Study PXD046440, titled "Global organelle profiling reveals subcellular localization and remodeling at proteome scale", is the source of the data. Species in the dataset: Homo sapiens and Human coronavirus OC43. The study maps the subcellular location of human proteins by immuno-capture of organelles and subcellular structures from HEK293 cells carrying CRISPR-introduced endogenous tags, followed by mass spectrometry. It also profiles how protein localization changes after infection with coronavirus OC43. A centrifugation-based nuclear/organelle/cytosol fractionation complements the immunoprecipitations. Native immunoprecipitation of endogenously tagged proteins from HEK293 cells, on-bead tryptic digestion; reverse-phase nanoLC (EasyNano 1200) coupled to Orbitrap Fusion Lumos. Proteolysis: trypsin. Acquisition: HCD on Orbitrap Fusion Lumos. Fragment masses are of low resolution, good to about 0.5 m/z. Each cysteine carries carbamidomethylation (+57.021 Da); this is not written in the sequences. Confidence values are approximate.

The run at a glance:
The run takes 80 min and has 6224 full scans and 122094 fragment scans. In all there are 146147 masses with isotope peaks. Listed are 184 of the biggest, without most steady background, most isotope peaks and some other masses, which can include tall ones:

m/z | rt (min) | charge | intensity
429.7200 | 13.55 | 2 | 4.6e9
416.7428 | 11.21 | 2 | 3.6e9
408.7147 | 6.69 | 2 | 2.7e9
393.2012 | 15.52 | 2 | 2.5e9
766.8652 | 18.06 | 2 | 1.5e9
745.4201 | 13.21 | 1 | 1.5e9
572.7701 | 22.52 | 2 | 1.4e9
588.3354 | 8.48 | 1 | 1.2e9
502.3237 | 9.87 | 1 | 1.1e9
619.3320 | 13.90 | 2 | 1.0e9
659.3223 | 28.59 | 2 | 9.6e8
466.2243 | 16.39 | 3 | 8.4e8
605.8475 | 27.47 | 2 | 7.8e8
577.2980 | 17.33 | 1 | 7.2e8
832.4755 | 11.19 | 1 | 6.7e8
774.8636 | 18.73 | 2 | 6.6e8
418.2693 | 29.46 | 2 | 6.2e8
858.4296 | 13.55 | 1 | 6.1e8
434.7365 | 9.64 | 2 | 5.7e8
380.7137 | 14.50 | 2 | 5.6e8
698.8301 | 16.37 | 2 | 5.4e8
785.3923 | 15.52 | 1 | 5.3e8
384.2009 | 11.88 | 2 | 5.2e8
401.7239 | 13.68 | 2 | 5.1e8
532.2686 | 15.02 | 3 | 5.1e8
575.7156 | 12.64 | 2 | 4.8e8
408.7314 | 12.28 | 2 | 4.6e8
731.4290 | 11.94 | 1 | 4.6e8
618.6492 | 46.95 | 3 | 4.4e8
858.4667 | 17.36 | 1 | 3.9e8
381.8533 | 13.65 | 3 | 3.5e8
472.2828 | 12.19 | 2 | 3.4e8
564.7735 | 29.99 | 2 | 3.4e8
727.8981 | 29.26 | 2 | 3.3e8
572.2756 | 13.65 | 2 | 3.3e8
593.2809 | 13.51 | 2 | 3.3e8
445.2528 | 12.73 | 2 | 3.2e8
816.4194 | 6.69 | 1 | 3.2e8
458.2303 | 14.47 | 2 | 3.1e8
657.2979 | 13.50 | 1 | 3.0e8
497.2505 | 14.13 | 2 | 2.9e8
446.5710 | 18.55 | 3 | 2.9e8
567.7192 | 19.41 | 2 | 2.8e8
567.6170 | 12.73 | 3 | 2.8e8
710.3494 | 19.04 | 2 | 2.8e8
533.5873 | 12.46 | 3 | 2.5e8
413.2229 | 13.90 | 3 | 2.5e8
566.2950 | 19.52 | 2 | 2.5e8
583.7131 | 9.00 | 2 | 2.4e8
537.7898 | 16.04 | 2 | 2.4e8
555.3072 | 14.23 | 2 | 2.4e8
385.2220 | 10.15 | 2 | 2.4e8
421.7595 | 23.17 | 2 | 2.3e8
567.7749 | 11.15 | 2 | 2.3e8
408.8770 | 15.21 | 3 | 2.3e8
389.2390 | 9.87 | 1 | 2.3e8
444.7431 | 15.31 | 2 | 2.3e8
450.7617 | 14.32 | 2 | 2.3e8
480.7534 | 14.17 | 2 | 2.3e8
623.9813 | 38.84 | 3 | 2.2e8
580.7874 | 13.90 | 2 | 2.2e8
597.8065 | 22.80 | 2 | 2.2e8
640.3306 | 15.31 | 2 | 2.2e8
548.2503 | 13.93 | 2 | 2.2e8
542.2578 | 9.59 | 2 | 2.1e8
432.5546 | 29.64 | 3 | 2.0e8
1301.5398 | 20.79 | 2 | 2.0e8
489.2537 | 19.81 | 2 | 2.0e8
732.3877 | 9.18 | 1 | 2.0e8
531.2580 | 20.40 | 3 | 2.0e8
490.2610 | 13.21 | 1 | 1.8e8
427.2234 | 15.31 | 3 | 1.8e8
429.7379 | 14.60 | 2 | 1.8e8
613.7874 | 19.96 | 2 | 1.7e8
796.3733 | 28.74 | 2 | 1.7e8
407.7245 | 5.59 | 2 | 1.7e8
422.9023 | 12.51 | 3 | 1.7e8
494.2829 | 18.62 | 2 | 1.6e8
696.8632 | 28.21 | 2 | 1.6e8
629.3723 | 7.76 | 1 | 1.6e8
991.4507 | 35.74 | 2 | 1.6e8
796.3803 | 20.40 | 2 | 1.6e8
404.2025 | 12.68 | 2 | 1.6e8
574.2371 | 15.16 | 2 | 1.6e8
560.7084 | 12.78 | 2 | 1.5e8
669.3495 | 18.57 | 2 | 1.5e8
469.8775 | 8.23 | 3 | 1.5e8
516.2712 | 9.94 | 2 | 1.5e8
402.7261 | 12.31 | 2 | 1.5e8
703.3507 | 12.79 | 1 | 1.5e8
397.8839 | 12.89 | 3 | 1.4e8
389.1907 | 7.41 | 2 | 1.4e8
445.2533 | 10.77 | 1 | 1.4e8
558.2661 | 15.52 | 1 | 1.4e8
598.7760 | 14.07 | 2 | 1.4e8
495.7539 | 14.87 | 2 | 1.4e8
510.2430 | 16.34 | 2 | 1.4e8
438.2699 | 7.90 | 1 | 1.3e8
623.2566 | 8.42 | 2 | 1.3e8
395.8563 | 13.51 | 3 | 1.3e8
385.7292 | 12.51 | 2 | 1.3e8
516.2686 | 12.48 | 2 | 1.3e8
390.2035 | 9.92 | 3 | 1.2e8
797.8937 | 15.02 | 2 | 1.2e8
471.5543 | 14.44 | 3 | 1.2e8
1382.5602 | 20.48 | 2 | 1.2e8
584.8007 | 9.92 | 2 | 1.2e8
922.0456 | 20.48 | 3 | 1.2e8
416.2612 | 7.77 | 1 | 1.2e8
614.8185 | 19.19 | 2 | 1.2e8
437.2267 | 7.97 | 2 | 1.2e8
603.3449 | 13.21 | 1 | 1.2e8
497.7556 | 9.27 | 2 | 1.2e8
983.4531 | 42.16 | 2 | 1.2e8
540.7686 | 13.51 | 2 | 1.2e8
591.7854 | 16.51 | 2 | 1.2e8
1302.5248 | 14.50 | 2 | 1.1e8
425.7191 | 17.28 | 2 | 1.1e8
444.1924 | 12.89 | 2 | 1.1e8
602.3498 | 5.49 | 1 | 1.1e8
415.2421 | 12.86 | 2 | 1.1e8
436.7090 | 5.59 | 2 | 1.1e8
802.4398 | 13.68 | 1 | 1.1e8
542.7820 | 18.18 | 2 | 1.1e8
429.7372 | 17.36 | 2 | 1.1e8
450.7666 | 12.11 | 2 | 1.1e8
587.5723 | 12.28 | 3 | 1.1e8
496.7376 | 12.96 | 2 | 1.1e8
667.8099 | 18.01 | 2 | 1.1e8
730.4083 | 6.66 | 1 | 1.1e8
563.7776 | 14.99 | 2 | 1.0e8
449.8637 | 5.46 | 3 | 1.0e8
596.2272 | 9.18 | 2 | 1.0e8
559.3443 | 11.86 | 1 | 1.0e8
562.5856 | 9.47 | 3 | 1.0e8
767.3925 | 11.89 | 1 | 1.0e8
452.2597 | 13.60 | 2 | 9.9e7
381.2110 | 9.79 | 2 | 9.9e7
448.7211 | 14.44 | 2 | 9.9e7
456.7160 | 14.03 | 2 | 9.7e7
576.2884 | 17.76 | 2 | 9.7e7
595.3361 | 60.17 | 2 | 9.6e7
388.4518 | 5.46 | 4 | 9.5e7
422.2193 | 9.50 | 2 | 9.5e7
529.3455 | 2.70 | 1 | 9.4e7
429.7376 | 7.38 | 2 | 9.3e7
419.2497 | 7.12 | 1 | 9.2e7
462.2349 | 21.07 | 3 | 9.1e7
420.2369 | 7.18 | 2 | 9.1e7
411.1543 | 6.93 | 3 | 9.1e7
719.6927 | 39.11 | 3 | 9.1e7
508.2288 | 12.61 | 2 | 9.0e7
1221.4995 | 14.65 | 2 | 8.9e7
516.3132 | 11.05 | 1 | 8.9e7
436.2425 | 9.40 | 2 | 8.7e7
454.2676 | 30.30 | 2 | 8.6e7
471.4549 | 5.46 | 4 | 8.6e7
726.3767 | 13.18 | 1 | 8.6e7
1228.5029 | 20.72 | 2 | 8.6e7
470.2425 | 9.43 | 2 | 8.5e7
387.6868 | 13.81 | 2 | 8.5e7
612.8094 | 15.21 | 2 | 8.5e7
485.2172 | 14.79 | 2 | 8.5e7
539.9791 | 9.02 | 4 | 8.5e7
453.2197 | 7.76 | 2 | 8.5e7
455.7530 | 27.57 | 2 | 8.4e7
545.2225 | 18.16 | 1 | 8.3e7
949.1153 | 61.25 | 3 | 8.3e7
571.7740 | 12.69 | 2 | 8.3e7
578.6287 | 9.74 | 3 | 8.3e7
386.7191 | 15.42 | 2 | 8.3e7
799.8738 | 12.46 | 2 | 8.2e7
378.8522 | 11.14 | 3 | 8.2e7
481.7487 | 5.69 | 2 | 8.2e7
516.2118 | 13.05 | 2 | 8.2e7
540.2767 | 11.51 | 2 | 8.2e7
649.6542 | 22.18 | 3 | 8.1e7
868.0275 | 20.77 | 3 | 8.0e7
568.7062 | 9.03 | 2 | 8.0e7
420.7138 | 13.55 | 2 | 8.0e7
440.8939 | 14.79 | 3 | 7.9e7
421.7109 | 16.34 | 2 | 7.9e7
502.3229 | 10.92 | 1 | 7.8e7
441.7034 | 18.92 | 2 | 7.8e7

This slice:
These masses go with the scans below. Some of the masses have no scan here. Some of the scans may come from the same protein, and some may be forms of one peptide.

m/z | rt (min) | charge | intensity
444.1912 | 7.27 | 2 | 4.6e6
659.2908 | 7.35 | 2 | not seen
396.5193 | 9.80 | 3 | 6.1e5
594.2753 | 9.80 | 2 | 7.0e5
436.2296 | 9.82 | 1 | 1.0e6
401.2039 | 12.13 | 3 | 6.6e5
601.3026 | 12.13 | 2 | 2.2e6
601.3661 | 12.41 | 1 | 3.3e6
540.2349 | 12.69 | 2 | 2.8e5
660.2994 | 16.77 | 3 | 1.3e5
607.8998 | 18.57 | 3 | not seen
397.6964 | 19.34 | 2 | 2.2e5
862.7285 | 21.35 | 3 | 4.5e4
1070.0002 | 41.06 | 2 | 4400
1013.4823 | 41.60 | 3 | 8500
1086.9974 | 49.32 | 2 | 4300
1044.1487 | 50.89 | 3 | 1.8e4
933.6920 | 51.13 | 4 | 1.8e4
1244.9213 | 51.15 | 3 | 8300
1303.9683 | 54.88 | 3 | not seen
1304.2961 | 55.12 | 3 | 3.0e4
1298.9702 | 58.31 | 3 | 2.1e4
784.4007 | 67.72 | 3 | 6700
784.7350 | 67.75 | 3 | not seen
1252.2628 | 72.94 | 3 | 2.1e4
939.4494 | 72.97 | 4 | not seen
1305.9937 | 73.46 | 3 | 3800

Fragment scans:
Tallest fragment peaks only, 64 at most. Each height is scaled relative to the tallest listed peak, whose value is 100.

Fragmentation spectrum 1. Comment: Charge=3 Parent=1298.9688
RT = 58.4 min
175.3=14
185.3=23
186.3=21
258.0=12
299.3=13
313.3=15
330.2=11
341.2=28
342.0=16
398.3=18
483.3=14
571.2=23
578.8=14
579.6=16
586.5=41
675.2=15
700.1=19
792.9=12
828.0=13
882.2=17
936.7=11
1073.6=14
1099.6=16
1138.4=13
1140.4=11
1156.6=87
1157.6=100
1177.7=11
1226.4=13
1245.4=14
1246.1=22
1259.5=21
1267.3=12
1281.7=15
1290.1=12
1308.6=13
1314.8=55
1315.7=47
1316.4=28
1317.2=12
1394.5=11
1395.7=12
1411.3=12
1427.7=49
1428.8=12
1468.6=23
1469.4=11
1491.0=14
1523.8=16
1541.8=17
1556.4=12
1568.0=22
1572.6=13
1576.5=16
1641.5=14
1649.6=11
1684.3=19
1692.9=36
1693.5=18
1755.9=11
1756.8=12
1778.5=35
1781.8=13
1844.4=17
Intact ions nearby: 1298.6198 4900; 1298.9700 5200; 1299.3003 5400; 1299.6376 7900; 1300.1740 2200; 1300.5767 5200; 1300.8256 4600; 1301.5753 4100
Peak identities: y1 (175.3), a2 (185.3), a3 (313.3), b3 (341.2), b4 (398.3), a5 (483.3), y10^2 (578.8), y4 (586.5), y10 (1156.6), y12 (1314.8), y12 iso1 (1315.7), y13 (1427.7), y13 iso1 (1428.8), y26^2 (1468.6), b28^2 (1491.0), y29^2 (1649.6), y30^2 (1692.9), y16 (1755.9), y16 iso1 (1756.8), b16-17 (1781.8)
Interpretation: LVQGISFSQPTCPDHMLLN(+0.98)SQLLGTPGSSQNPWQR 20%; alternatively LVQGISFSQPTCPDHMLLNSQLLGTPGSSQNPWQR picked at isotope +1 15%; alternatively LVQGISFSQPTCPDHMLLNSQLLGTPGSSQ(+0.98)NPWQR 15%; alternatively LVQGISFSQPTCPDHMLLNSQ(+0.98)LLGTPGSSQNPWQR 15%

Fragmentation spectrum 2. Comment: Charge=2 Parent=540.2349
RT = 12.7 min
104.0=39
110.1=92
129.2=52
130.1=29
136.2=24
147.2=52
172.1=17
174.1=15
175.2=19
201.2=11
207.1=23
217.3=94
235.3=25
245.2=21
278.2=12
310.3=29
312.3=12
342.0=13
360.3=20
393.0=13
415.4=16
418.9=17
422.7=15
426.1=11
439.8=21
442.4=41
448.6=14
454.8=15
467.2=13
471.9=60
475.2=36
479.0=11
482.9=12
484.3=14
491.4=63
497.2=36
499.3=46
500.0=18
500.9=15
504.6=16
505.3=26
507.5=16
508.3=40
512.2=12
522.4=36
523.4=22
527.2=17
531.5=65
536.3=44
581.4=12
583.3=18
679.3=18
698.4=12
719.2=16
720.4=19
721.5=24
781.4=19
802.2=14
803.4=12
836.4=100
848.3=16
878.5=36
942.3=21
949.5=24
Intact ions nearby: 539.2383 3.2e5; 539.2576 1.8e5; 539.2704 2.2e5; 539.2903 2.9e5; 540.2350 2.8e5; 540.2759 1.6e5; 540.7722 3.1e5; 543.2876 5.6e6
Peak identities: imm. M (104.0), y1-18 (129.2), y1 (147.2), a2 (207.1), b2-18 (217.3), b2 (235.3), y2 (278.2), y8^2 (471.9), b4 (497.2), precursor-18^2 (531.5), y5 (583.3), y6 (698.4), y8 (942.3)
Interpretation: HPM(+15.99)DFGTMK 99%

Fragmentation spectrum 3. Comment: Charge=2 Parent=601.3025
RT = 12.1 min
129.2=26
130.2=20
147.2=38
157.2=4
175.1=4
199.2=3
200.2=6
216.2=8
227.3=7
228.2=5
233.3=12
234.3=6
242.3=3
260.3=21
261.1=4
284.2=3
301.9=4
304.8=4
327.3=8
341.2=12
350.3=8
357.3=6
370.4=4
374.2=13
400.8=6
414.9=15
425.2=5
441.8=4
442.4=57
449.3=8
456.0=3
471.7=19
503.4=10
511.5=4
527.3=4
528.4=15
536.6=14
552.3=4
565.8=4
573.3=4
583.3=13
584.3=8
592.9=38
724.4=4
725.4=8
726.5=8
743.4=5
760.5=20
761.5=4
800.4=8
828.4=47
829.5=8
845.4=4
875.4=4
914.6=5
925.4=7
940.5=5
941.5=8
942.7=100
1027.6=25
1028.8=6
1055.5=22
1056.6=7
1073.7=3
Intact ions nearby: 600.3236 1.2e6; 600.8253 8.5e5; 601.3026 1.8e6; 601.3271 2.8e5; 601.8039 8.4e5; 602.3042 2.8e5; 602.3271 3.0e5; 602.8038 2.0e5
Peak identities: a1 or y1-18 (129.2), y1 (147.2), a2 (200.2), b2 (228.2), y2-18 (242.3), y2 (260.3), b3 (327.3), b6^2 (350.3), y3-17 (357.3), y3 (374.2), b7^2 (414.9), b4-17 (425.2), b4 (442.4), b8^2 (471.7), y4 (503.4), b9^2 (528.4), y5-17 (583.3), y6-17 (743.4), y6 (760.5), y6 iso1 (761.5), b7 (828.4), b7 iso1 (829.5), y7 (875.4), b8-17 (925.4), b9 (1055.5), b9 iso1 (1056.6)
Interpretation: RAVDCPENIK 99%

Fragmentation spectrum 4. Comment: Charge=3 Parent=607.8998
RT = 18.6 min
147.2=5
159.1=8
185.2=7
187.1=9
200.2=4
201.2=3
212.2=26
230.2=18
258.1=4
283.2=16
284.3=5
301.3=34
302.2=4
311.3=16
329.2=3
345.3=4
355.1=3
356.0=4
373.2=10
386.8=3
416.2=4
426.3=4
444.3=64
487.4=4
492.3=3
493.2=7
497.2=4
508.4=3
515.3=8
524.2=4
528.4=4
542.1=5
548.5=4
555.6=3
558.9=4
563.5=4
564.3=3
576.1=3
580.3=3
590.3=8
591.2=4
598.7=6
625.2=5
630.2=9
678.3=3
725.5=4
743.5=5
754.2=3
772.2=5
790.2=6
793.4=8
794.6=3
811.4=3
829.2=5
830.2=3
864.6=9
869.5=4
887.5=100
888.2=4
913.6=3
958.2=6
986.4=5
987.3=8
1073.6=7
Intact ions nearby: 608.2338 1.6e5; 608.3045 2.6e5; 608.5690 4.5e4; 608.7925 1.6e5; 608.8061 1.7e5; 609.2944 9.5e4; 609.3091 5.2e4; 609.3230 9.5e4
Peak identities: y1 (147.2), y2-17 (187.1), y3-18 (283.2), y3 (301.3), y4 (416.2), y9^2 (497.2), b9^2 (515.3), b4-18 (524.2), b4 (542.1), y5 (563.5), y11^2 (590.3), b11^2 (630.2), y6 (678.3), b6 (772.2), y7 (793.4), y8 (864.6), b8 (958.2)
Interpretation: EHCDTEGEADDFDPGK 99%

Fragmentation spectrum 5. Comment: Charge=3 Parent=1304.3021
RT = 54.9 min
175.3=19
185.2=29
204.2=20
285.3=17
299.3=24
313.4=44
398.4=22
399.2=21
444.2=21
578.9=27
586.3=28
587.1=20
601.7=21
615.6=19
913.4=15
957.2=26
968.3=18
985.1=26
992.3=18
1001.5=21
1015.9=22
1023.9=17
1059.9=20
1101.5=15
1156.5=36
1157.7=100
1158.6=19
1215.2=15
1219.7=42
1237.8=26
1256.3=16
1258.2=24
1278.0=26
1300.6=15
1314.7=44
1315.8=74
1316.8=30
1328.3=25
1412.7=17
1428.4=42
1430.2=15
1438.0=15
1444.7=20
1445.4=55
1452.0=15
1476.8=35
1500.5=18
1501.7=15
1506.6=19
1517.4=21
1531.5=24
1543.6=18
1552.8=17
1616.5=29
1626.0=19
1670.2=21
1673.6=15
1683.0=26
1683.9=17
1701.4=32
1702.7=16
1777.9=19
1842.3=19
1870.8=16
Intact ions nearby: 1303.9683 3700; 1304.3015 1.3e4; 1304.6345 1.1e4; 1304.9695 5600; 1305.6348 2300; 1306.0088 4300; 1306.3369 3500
Peak identities: y1 (175.3), a2 (185.2), a3 (313.4), b4 (398.4), y10^2 (578.9), y4 (586.3), y18^2 (992.3), y10 (1156.5), b12-18 (1300.6), y12 (1314.7)
Interpretation: LVQGISFSQPTCPDHM(+15.99)LLNSQLLGTPGSSQNPWQR picked at isotope +1 20%; alternatively LVQGISFSQPTCPDHM(+15.99)LLNSQLLGTPGSSQN(+0.98)PWQR 10%; alternatively LVQGISFSQPTCPDHM(+15.99)LLNSQLLGTPGSSQ(+0.98)NPWQR 5%; alternatively LVQGISFSQPTCPDHM(+15.99)LLNSQ(+0.98)LLGTPGSSQNPWQR 5%

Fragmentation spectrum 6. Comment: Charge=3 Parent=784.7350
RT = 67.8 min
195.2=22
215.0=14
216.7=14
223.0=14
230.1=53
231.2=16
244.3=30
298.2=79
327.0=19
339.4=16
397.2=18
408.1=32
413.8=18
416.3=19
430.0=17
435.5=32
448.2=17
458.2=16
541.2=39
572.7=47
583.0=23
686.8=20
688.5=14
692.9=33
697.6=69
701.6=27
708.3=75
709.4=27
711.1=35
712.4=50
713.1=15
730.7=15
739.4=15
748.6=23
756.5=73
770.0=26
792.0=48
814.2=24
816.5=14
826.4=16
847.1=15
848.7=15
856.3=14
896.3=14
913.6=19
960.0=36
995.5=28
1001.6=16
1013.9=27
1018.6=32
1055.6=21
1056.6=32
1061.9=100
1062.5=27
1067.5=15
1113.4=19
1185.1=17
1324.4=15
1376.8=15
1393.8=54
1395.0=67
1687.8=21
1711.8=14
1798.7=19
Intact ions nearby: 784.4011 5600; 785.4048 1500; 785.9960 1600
Peak identities: b2 (230.1), y6^2 (408.1), y3 (435.5), y4 (572.7), y5 (701.6), y12^2 (748.6), b14^2 (770.0), y13^2 (792.0), y15^2 (913.6), y17^2 (1013.9), b10 or y8 (1055.6), y18^2 (1061.9), y9 (1185.1), y11 (1395.0)
Interpretation: TQPAENESTPIQ(+0.98)QLLEHFLR 45%; alternatively TQPAENESTPIQQ(+0.98)LLEHFLR 45%
The site of the modification is ambiguous.

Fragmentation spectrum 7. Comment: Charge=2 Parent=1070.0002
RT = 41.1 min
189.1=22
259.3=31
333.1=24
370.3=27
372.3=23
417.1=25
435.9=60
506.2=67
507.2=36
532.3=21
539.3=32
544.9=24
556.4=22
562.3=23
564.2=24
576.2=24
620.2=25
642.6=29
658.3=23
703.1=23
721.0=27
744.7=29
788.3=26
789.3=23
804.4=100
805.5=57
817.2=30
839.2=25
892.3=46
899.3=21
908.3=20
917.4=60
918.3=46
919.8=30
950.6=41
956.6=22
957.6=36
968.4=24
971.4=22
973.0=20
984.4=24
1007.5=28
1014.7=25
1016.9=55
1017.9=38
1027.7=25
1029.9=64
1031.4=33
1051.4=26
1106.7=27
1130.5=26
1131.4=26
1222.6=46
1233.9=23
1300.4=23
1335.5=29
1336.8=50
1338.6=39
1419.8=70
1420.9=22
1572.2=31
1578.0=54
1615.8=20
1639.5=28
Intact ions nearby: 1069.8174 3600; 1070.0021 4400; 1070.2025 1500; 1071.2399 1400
Peak identities: b3 (333.1), b4-17 (417.1), b5 (562.3), y5 (620.2), y7-17 (788.3), y17^2 (968.4), y10 (1130.5), y12 (1419.8), y12 iso1 (1420.9), y14 (1578.0), b15-17 (1615.8)
Interpretation: GM(+15.99)QTQSAECLVIGQIACQ(+0.98)K 99%

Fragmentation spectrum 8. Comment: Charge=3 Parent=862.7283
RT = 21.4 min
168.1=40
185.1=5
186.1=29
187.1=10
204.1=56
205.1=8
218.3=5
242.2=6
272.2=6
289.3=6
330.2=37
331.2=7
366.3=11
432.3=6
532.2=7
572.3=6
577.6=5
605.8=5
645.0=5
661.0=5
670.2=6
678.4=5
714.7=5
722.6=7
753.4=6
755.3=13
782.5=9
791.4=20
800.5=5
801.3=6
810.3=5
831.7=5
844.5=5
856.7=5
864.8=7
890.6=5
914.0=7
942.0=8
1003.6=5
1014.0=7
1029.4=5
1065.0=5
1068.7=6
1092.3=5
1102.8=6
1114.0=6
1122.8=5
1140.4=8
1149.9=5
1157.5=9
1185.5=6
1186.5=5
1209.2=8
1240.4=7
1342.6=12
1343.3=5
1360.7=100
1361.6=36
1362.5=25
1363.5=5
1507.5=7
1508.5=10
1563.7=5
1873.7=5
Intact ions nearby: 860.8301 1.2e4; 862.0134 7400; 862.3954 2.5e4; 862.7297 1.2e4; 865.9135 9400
Peak identities: nothing assigned
Interpretation: no confident match

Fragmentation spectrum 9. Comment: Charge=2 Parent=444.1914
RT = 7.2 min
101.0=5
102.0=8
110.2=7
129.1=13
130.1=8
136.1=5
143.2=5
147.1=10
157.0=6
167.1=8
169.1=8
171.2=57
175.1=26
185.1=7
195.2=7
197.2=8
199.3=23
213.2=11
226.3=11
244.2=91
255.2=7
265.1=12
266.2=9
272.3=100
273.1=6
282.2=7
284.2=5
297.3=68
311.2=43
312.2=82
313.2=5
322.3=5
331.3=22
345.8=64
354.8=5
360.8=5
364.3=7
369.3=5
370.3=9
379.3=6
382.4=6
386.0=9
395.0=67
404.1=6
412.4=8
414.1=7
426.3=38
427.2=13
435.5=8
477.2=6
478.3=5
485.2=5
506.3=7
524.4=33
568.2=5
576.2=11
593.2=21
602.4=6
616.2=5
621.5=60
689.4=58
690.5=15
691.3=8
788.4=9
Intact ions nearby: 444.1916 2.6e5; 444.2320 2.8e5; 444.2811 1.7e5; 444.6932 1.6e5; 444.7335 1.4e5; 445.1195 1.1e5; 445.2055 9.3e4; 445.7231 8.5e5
Peak identities: nothing assigned
Interpretation: unidentified

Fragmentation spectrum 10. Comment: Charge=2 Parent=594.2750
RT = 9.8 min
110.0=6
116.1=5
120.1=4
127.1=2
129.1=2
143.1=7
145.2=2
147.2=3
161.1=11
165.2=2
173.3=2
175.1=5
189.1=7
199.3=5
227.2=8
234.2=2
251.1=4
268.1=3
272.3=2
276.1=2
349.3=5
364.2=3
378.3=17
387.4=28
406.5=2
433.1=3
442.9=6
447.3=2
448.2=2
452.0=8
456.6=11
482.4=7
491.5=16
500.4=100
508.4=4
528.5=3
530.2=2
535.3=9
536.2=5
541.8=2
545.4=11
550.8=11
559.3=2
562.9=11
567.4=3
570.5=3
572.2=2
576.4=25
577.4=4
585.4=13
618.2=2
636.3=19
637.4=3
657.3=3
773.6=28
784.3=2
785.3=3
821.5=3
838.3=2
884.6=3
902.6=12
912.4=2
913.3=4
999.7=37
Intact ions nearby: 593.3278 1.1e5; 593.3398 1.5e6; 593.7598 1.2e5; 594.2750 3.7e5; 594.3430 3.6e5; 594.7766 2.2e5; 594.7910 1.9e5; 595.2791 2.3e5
Peak identities: imm. H (110.0), a2 (161.1), y1 (175.1), b2 (189.1), b3-18 (268.1), y3 (349.3), y6-18^2 (378.3), a4 or y6^2 (387.4), y7^2 (452.0), y8-18^2 (491.5), y8^2 (500.4), y4 (535.3), y9^2 (550.8), precursor-18^2 (585.4), y5 (636.3), y5 iso1 (637.4), y6 (773.6), b7-18 (821.5), y7-18 (884.6), y7 (902.6), y8 (999.7)
Interpretation: STPEHTWSSR 99%

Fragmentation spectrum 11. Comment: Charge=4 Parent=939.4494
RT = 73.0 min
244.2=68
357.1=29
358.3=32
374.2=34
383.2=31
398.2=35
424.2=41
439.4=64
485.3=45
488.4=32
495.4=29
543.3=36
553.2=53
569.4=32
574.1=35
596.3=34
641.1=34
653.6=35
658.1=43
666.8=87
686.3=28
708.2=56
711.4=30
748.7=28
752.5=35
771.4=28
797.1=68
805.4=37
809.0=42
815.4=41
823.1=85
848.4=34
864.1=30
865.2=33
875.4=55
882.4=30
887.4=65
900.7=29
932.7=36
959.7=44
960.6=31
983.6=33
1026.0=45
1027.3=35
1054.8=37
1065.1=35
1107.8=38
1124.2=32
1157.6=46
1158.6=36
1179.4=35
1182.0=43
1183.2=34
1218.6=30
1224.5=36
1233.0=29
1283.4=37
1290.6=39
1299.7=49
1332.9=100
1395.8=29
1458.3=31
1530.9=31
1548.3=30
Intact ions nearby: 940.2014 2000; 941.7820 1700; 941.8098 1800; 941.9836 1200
Peak identities: y3 (383.2), b4 (495.4), y8 (882.4), y9 (983.6), y10 (1054.8), b10 (1179.4), y20^2 (1182.0)
Interpretation: AYMELVNNMLLTAELYLQWCDEATVGEITHAR 90%

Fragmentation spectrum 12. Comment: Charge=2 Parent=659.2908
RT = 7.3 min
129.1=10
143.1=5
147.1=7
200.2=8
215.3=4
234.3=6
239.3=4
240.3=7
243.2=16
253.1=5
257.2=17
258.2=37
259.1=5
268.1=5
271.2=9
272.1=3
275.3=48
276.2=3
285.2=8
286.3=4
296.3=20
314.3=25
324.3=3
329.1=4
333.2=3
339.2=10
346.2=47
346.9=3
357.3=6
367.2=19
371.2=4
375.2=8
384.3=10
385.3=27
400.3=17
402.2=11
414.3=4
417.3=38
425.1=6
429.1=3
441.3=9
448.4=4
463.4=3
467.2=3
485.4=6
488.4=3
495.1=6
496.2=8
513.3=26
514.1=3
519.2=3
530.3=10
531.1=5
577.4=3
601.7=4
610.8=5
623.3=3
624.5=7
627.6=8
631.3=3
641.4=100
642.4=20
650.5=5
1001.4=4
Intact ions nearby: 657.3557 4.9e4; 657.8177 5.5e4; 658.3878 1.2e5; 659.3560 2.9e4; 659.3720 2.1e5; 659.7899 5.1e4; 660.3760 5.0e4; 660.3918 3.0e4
Peak identities: y1-18 (129.1), y1 (147.1), y2 (234.3), b2 (253.1), b7^2 (400.3), y4 (448.4), y5 (519.2)
Interpretation: DHAEM(+15.99)QAAVDSK 90%

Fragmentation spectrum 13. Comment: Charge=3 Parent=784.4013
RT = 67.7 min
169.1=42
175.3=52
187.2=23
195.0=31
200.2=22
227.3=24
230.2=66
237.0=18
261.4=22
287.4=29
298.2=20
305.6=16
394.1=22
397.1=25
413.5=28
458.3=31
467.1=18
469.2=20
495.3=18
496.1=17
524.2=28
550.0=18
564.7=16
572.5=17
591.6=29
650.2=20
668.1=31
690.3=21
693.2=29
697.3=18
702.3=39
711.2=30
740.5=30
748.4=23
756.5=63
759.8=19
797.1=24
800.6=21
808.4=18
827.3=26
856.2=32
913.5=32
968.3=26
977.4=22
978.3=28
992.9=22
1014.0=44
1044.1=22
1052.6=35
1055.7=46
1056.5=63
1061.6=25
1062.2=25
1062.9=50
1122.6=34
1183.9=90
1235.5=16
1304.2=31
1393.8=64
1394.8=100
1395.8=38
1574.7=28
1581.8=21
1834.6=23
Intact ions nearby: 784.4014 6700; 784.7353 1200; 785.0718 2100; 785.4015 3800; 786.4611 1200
Peak identities: y1 (175.3), b2 (230.2), y4 (572.5), y11^2 (697.3), y12^2 (748.4), y14^2 (856.2), y15^2 (913.5), y16^2 (977.4), y8 (1055.7), y18^2 (1061.6), y9 (1183.9), y11 (1393.8), y13 (1581.8)
Interpretation: TQPAENESTPIQQLLEHFLR 99%

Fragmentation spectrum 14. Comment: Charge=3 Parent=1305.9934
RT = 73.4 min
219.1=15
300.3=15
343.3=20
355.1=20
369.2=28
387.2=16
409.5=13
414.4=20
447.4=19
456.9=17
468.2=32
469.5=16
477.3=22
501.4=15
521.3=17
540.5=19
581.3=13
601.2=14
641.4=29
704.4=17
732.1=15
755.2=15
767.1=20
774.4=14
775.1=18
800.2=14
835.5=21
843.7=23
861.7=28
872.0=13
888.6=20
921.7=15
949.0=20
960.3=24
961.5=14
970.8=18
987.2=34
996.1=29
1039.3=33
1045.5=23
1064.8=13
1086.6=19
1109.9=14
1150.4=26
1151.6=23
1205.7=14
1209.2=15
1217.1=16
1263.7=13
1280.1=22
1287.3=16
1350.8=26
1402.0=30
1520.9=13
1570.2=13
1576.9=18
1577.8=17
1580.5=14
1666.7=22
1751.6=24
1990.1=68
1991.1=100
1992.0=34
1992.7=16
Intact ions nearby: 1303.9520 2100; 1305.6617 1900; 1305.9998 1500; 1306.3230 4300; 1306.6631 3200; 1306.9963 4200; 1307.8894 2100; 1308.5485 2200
Peak identities: b3 (300.3), b4-18 (369.2), b4 (387.2), b5-18 (468.2), a7 (704.4), b8 (861.7), y7 (888.6), b9 (960.3), b9 iso1 (961.5), y17-18^2 or y8 (987.2), y17^2 (996.1), y18^2 (1045.5), y19^2 (1109.9), y9 (1150.4), y9 iso1 (1151.6), y10 (1263.7), y11 or b12 (1350.8), y13 (1576.9), y13 iso1 (1577.8), y28^2 (1666.7), y17 (1991.1), y17 iso1 (1992.0)
Interpretation: DALSVVFEVMMQEAFEVPSTQ(+0.98)LLSLYVLFHCLAK 65%; alternatively DALSVVFEVMMQEAFEVPSTQLLSLYVLFHCLAK picked at isotope +1 15%
Deamidation and a 13C precursor both add about 1 Da.

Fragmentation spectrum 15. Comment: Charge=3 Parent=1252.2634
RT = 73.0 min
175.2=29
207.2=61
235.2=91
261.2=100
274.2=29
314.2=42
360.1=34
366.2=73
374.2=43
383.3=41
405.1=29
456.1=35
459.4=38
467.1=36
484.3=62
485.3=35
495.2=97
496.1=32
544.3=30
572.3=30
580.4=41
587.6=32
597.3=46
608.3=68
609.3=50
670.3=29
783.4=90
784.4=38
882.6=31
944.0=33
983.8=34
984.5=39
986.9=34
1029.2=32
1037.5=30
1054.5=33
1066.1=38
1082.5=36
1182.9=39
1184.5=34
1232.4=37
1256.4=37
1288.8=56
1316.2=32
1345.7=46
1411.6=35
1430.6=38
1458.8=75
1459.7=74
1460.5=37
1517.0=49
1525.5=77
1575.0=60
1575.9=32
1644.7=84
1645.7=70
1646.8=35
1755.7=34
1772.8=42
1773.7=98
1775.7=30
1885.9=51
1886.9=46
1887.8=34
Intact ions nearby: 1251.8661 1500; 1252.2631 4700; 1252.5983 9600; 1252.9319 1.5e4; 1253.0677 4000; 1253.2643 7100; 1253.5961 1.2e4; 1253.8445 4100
Same neutral mass as scan 11, at another charge and at about the same time. Recurring here: scan 11's b4, y3, y8 and y10.
Peak identities: y1 (175.2), a2 (207.2), b2 (235.2), b3 (366.2), y3 (383.3), y4 (484.3), b4 (495.2), b4 iso1 (496.1), y5 (597.3), b5 (608.3), y7 (783.4), y7 iso1 (784.4), y8 (882.6), y10-17 (1037.5), y10 (1054.5), y21^2 (1232.4), y22^2 (1288.8), y13 (1458.8), y13 iso1 (1459.7), y14 (1644.7), y14 iso1 (1645.7), y15 (1772.8), y16 (1885.9), y16 iso1 (1886.9)
Interpretation: AYMELVNNMLLTAELYLQWCDEATVGEITHAR 99%

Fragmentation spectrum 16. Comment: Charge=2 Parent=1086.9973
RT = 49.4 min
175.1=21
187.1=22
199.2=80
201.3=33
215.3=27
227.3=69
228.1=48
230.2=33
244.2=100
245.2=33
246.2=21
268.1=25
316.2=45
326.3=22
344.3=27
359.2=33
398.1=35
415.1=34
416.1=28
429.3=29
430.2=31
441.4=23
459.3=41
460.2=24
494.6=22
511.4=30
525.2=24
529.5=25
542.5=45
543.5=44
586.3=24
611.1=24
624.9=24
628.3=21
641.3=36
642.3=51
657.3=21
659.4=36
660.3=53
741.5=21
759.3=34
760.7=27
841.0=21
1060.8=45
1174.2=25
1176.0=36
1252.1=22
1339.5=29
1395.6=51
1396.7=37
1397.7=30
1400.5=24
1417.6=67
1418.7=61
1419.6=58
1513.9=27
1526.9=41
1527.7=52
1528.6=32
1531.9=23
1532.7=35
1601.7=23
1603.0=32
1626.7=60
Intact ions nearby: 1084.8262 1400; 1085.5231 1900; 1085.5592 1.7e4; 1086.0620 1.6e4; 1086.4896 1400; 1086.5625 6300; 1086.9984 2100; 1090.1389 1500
Peak identities: y1 (175.1), b2 (187.1), b4-18 (398.1), b6-18 or y5-17 (628.3), b7-18 (759.3), y11 (1339.5), b13-18 (1395.6), y13 (1527.7), y13 iso1 (1528.6), y14 (1626.7)
Interpretation: SVTQMVMGSTFEDDQ(+0.98)EVIR 65%; alternatively SVTQMVMGSTFEDDQEVIR picked at isotope +1 15%
Deamidation and a 13C precursor both add about 1 Da.

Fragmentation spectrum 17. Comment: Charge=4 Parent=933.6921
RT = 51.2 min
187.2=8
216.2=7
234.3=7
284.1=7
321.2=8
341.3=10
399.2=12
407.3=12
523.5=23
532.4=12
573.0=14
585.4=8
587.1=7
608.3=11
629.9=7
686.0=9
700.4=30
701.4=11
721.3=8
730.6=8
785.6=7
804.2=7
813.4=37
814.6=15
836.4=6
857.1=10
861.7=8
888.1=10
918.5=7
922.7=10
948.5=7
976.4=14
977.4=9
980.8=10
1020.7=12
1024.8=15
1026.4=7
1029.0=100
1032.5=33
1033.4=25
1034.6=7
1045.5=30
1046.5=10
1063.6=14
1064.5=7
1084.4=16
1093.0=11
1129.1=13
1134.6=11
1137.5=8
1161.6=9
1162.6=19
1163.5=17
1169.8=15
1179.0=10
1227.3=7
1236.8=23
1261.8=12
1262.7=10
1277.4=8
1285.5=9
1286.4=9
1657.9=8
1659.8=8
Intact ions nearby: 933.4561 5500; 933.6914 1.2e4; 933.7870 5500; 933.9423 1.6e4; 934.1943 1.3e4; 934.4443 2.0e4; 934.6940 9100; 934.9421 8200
Peak identities: y2-18 (216.2), y2 (234.3), y3 (321.2), b8^2 (407.3), b10^2 (532.4), y11^2 (585.4), b6 (587.1), y6 (608.3), y19^3 (686.0), b7 (700.4), b7 iso1 (701.4), y7 (721.3), b8 (813.4), b8 iso1 (814.6), y8 (836.4), y9-17 (918.5), y17^2 (922.7), a9 (948.5), b9 (976.4), b9 iso1 (977.4), b19^2 (980.8), y10 (1032.5), y10 iso1 (1033.4), b10-18 (1045.5), b10 (1063.6), b10 iso1 (1064.5), y20^2 (1093.0), a11 (1134.6), b11 (1162.6), b11 iso1 (1163.5), y11 (1169.8), y22^2 (1179.0), y23-18^2 (1227.3), b12 (1261.8), b12 iso1 (1262.7), y24^2 (1285.5), y15 (1657.9), b16-17 (1659.8)
Interpretation: RNGDGSLLYSVVNTAEPDADEEETHPVDLSSLSSK 99%

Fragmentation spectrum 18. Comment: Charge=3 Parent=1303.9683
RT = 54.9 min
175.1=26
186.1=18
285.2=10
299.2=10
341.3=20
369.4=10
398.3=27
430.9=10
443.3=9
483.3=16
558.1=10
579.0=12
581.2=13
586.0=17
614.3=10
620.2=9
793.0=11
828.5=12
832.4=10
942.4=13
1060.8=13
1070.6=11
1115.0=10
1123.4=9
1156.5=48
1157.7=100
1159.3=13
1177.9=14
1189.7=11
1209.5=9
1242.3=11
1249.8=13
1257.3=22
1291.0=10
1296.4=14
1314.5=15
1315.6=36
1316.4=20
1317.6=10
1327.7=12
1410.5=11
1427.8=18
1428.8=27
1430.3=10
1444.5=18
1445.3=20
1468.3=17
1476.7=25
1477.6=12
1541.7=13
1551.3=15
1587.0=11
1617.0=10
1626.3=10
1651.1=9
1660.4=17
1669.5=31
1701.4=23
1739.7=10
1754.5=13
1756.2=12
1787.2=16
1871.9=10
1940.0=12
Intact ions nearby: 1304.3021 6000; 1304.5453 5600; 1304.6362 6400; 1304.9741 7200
Peak identities: y1 (175.1), y2-18 (285.2), b3 (341.3), b4 (398.3), a5 (483.3), y10^2 (579.0), y4 (586.0), y6 (828.5), b8 (832.4), b9-18 (942.4), y10 (1156.5), b22^2 (1242.3), y11 (1257.3), y23^2 or y12-18 (1296.4), y12 (1314.5), b29^2 (1541.7)
Interpretation: LVQGISFSQPTCPDHM(+15.99)LLNSQLLGTPGSSQNPWQR 90%

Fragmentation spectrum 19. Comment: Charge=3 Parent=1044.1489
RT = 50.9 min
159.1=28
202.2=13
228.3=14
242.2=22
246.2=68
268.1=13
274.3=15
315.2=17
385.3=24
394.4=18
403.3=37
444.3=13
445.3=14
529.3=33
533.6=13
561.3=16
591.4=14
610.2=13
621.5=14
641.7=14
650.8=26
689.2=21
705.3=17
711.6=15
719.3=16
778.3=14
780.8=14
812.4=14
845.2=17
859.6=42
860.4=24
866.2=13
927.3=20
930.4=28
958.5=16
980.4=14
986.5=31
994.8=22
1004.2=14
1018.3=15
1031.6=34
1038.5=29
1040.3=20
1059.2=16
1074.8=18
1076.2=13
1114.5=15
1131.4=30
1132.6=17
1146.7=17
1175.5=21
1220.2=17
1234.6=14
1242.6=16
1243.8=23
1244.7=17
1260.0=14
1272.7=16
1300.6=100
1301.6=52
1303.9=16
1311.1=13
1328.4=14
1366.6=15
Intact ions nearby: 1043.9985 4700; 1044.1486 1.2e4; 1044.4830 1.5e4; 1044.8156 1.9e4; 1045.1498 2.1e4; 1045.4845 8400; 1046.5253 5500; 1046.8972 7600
Peak identities: imm. W (159.1), y2 (246.2), b2 (274.3), b3 (403.3), y5 (529.3), a4 (561.3), y6 (689.2), a7 (812.4), y8 (859.6), y8 iso1 (860.4), b8 (927.3), y9 (930.4), y10 (1031.6), precursor-18^3 (1038.5), y11 (1146.7), y13 (1300.6)
Interpretation: WSEWPGPSGPPGPELQQPGDTAGLCPADAR 90%

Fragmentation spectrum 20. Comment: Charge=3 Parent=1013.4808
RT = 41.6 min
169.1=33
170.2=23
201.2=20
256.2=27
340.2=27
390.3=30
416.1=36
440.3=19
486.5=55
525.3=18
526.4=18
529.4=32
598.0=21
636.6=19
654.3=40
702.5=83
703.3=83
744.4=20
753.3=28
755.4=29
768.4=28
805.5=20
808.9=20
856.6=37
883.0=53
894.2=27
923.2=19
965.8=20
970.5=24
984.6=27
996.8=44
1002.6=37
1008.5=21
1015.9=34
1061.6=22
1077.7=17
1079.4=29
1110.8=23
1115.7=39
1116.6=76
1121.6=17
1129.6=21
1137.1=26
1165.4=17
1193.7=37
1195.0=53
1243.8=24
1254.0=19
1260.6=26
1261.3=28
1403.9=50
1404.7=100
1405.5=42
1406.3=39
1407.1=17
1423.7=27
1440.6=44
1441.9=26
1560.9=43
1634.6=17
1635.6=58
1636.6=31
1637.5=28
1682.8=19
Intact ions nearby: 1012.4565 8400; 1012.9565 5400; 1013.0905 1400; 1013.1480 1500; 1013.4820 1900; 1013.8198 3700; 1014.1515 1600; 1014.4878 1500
Peak identities: nothing assigned
Interpretation: unidentified

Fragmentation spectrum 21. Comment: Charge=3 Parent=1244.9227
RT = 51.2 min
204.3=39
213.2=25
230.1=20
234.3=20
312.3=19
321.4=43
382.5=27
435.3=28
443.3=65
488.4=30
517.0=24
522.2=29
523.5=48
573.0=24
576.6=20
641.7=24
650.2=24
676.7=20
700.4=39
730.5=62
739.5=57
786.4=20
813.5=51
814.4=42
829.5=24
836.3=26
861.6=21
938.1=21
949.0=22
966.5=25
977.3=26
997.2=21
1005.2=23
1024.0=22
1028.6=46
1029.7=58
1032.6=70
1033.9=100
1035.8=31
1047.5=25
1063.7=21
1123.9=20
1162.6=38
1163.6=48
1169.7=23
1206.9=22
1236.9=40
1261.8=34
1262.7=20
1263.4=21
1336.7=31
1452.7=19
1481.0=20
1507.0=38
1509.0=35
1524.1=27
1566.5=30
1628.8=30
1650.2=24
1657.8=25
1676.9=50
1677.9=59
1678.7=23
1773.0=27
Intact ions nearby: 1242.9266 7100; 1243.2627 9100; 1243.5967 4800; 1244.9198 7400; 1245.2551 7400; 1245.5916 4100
Peak identities: y2 (234.3), y3 (321.4), b4 (443.3), y10^2 (517.0), b7 (700.4), b8 (813.5), y15^2 (829.5), b27^3 (966.5), y19^2 (1028.6), y10 (1032.6), b10 (1063.7), b11 (1162.6), y11 (1169.7), b12 (1261.8), b12 iso1 (1262.7), b31^2 (1650.2), y15 (1657.8), b16 (1676.9), b16 iso1 (1677.9), y16 (1773.0)
Interpretation: RNGDGSLLYSVVNTAEPDADEEETHPVDLSSLSSK picked at isotope +1 40%; alternatively RNGDGSLLYSVVN(+0.98)TAEPDADEEETHPVDLSSLSSK 25%; alternatively RN(+0.98)GDGSLLYSVVNTAEPDADEEETHPVDLSSLSSK 10%

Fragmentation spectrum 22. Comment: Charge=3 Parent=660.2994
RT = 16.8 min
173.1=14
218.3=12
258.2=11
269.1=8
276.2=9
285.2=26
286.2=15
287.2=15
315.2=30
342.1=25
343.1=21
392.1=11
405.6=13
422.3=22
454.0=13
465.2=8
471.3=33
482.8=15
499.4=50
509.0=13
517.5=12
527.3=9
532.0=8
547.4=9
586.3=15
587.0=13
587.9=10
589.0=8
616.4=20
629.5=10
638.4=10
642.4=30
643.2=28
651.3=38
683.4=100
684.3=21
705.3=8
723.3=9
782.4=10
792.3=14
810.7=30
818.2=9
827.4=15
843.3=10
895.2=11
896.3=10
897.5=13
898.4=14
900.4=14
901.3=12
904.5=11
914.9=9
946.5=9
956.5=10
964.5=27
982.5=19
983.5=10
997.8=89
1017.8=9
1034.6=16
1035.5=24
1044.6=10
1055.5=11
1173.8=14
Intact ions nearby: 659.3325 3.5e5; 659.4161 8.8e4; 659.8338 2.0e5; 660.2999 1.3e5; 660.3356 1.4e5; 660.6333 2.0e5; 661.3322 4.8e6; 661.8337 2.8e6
Peak identities: b2 (173.1), y7^2 (422.3), y4 (471.3), b10-18^2 (482.8), y9^2 (499.4), y5 (586.3), y6 (683.4), y6 iso1 (684.3), b8 (782.4), y7 (843.3), y8 (900.4), b10 (982.5), b10 iso1 (983.5)
Interpretation: ATPGHTGCLSPGCPDQPAR 99%

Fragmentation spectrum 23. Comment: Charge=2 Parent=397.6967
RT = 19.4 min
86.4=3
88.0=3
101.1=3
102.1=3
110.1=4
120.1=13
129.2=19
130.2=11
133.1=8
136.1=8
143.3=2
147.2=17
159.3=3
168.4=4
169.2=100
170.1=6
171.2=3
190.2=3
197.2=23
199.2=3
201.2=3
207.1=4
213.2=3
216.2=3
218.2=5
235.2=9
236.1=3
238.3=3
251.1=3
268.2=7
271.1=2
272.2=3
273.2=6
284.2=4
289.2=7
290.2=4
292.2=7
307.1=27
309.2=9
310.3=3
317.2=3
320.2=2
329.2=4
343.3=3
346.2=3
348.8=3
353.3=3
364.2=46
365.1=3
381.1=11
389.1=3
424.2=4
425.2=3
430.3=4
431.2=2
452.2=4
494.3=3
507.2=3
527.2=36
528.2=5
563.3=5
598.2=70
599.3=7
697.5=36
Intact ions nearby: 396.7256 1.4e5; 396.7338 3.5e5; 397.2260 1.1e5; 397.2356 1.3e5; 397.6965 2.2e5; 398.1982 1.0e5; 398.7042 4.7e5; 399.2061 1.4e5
Peak identities: y1-18 (129.2), imm. Y (136.1), y1 (147.2), a2 (169.2), b2 (197.2), b3 (268.2), y2 (307.1), y3-18 (346.2), y3 (364.2), y3 iso1 (365.1), y4 (527.2), y4 iso1 (528.2), y5 (598.2), y5 iso1 (599.3), y6 (697.5)
Interpretation: PVAYGCK 99%

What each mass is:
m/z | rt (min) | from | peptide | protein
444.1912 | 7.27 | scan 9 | not assigned | -
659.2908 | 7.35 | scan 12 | DHAEM(+15.99)QAAVDSK | DAB2IP
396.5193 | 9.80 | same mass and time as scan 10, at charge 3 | STPEHTWSSR | CHD1
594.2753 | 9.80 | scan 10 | STPEHTWSSR | CHD1
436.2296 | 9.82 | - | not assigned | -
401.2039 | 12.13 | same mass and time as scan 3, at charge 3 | RAVDCPENIK | CHEK1
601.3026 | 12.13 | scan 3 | RAVDCPENIK | CHEK1
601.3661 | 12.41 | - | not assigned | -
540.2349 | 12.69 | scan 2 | HPM(+15.99)DFGTMK | BRD9
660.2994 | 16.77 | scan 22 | ATPGHTGCLSPGCPDQPAR | PIDD1
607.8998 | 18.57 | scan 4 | EHCDTEGEADDFDPGK | BRD9
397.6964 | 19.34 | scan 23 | PVAYGCK | PFKFB2 (or a close relative)
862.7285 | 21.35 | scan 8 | not assigned | -
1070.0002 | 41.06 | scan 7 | GM(+15.99)QTQSAECLVIGQIACQ(+0.98)K | EEFSEC
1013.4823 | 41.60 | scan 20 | not assigned | -
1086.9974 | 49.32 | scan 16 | SVTQMVMGSTFEDDQ(+0.98)EVIR (uncertain) | CYP20A1
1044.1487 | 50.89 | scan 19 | WSEWPGPSGPPGPELQQPGDTAGLCPADAR | PIDD1
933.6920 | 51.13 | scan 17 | RNGDGSLLYSVVNTAEPDADEEETHPVDLSSLSSK | BRD9
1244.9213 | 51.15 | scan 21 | RNGDGSLLYSVVNTAEPDADEEETHPVDLSSLSSK picked at isotope +1 (only a guess) | BRD9, if the peptide is right
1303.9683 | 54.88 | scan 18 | LVQGISFSQPTCPDHM(+15.99)LLNSQLLGTPGSSQNPWQR | CHEK1
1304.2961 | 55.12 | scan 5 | LVQGISFSQPTCPDHM(+15.99)LLNSQLLGTPGSSQNPWQR picked at isotope +1 (only a guess) | CHEK1, if the peptide is right
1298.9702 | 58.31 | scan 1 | LVQGISFSQPTCPDHMLLN(+0.98)SQLLGTPGSSQNPWQR (only a guess) | CHEK1, if the peptide is right
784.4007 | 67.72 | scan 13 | TQPAENESTPIQQLLEHFLR | BRD9
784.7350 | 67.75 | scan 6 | TQPAENESTPIQ(+0.98)QLLEHFLR (site uncertain) | BRD9
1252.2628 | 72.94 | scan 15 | AYMELVNNMLLTAELYLQWCDEATVGEITHAR | MTX2
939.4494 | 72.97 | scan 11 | AYMELVNNMLLTAELYLQWCDEATVGEITHAR | MTX2
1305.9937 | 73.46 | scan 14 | DALSVVFEVMMQEAFEVPSTQ(+0.98)LLSLYVLFHCLAK (uncertain) | MRPS27, if the peptide is right

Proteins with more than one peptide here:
- Scans 2, 4, 6, 13 and 17: 4 peptides of Bromodomain-containing protein 9 (BRD9, Q9H8M2). These scans cover residues 99-114, 131-150, 179-187 and 328-362 of its 597 residues. Scan 21 may belong here too.
- Scans 3 and 18: 2 peptides of Serine/threonine-protein kinase Chk1 (CHEK1, O14757). These scans cover residues 44-53 and 338-372 of its 476 residues. Scans 1 and 5 may belong here too.
- Scans 19 and 22: 2 peptides of PIDD1 alternative open reading frame protein (PIDD1, C0HMD6). These scans cover residues 111-159 of its 171 residues.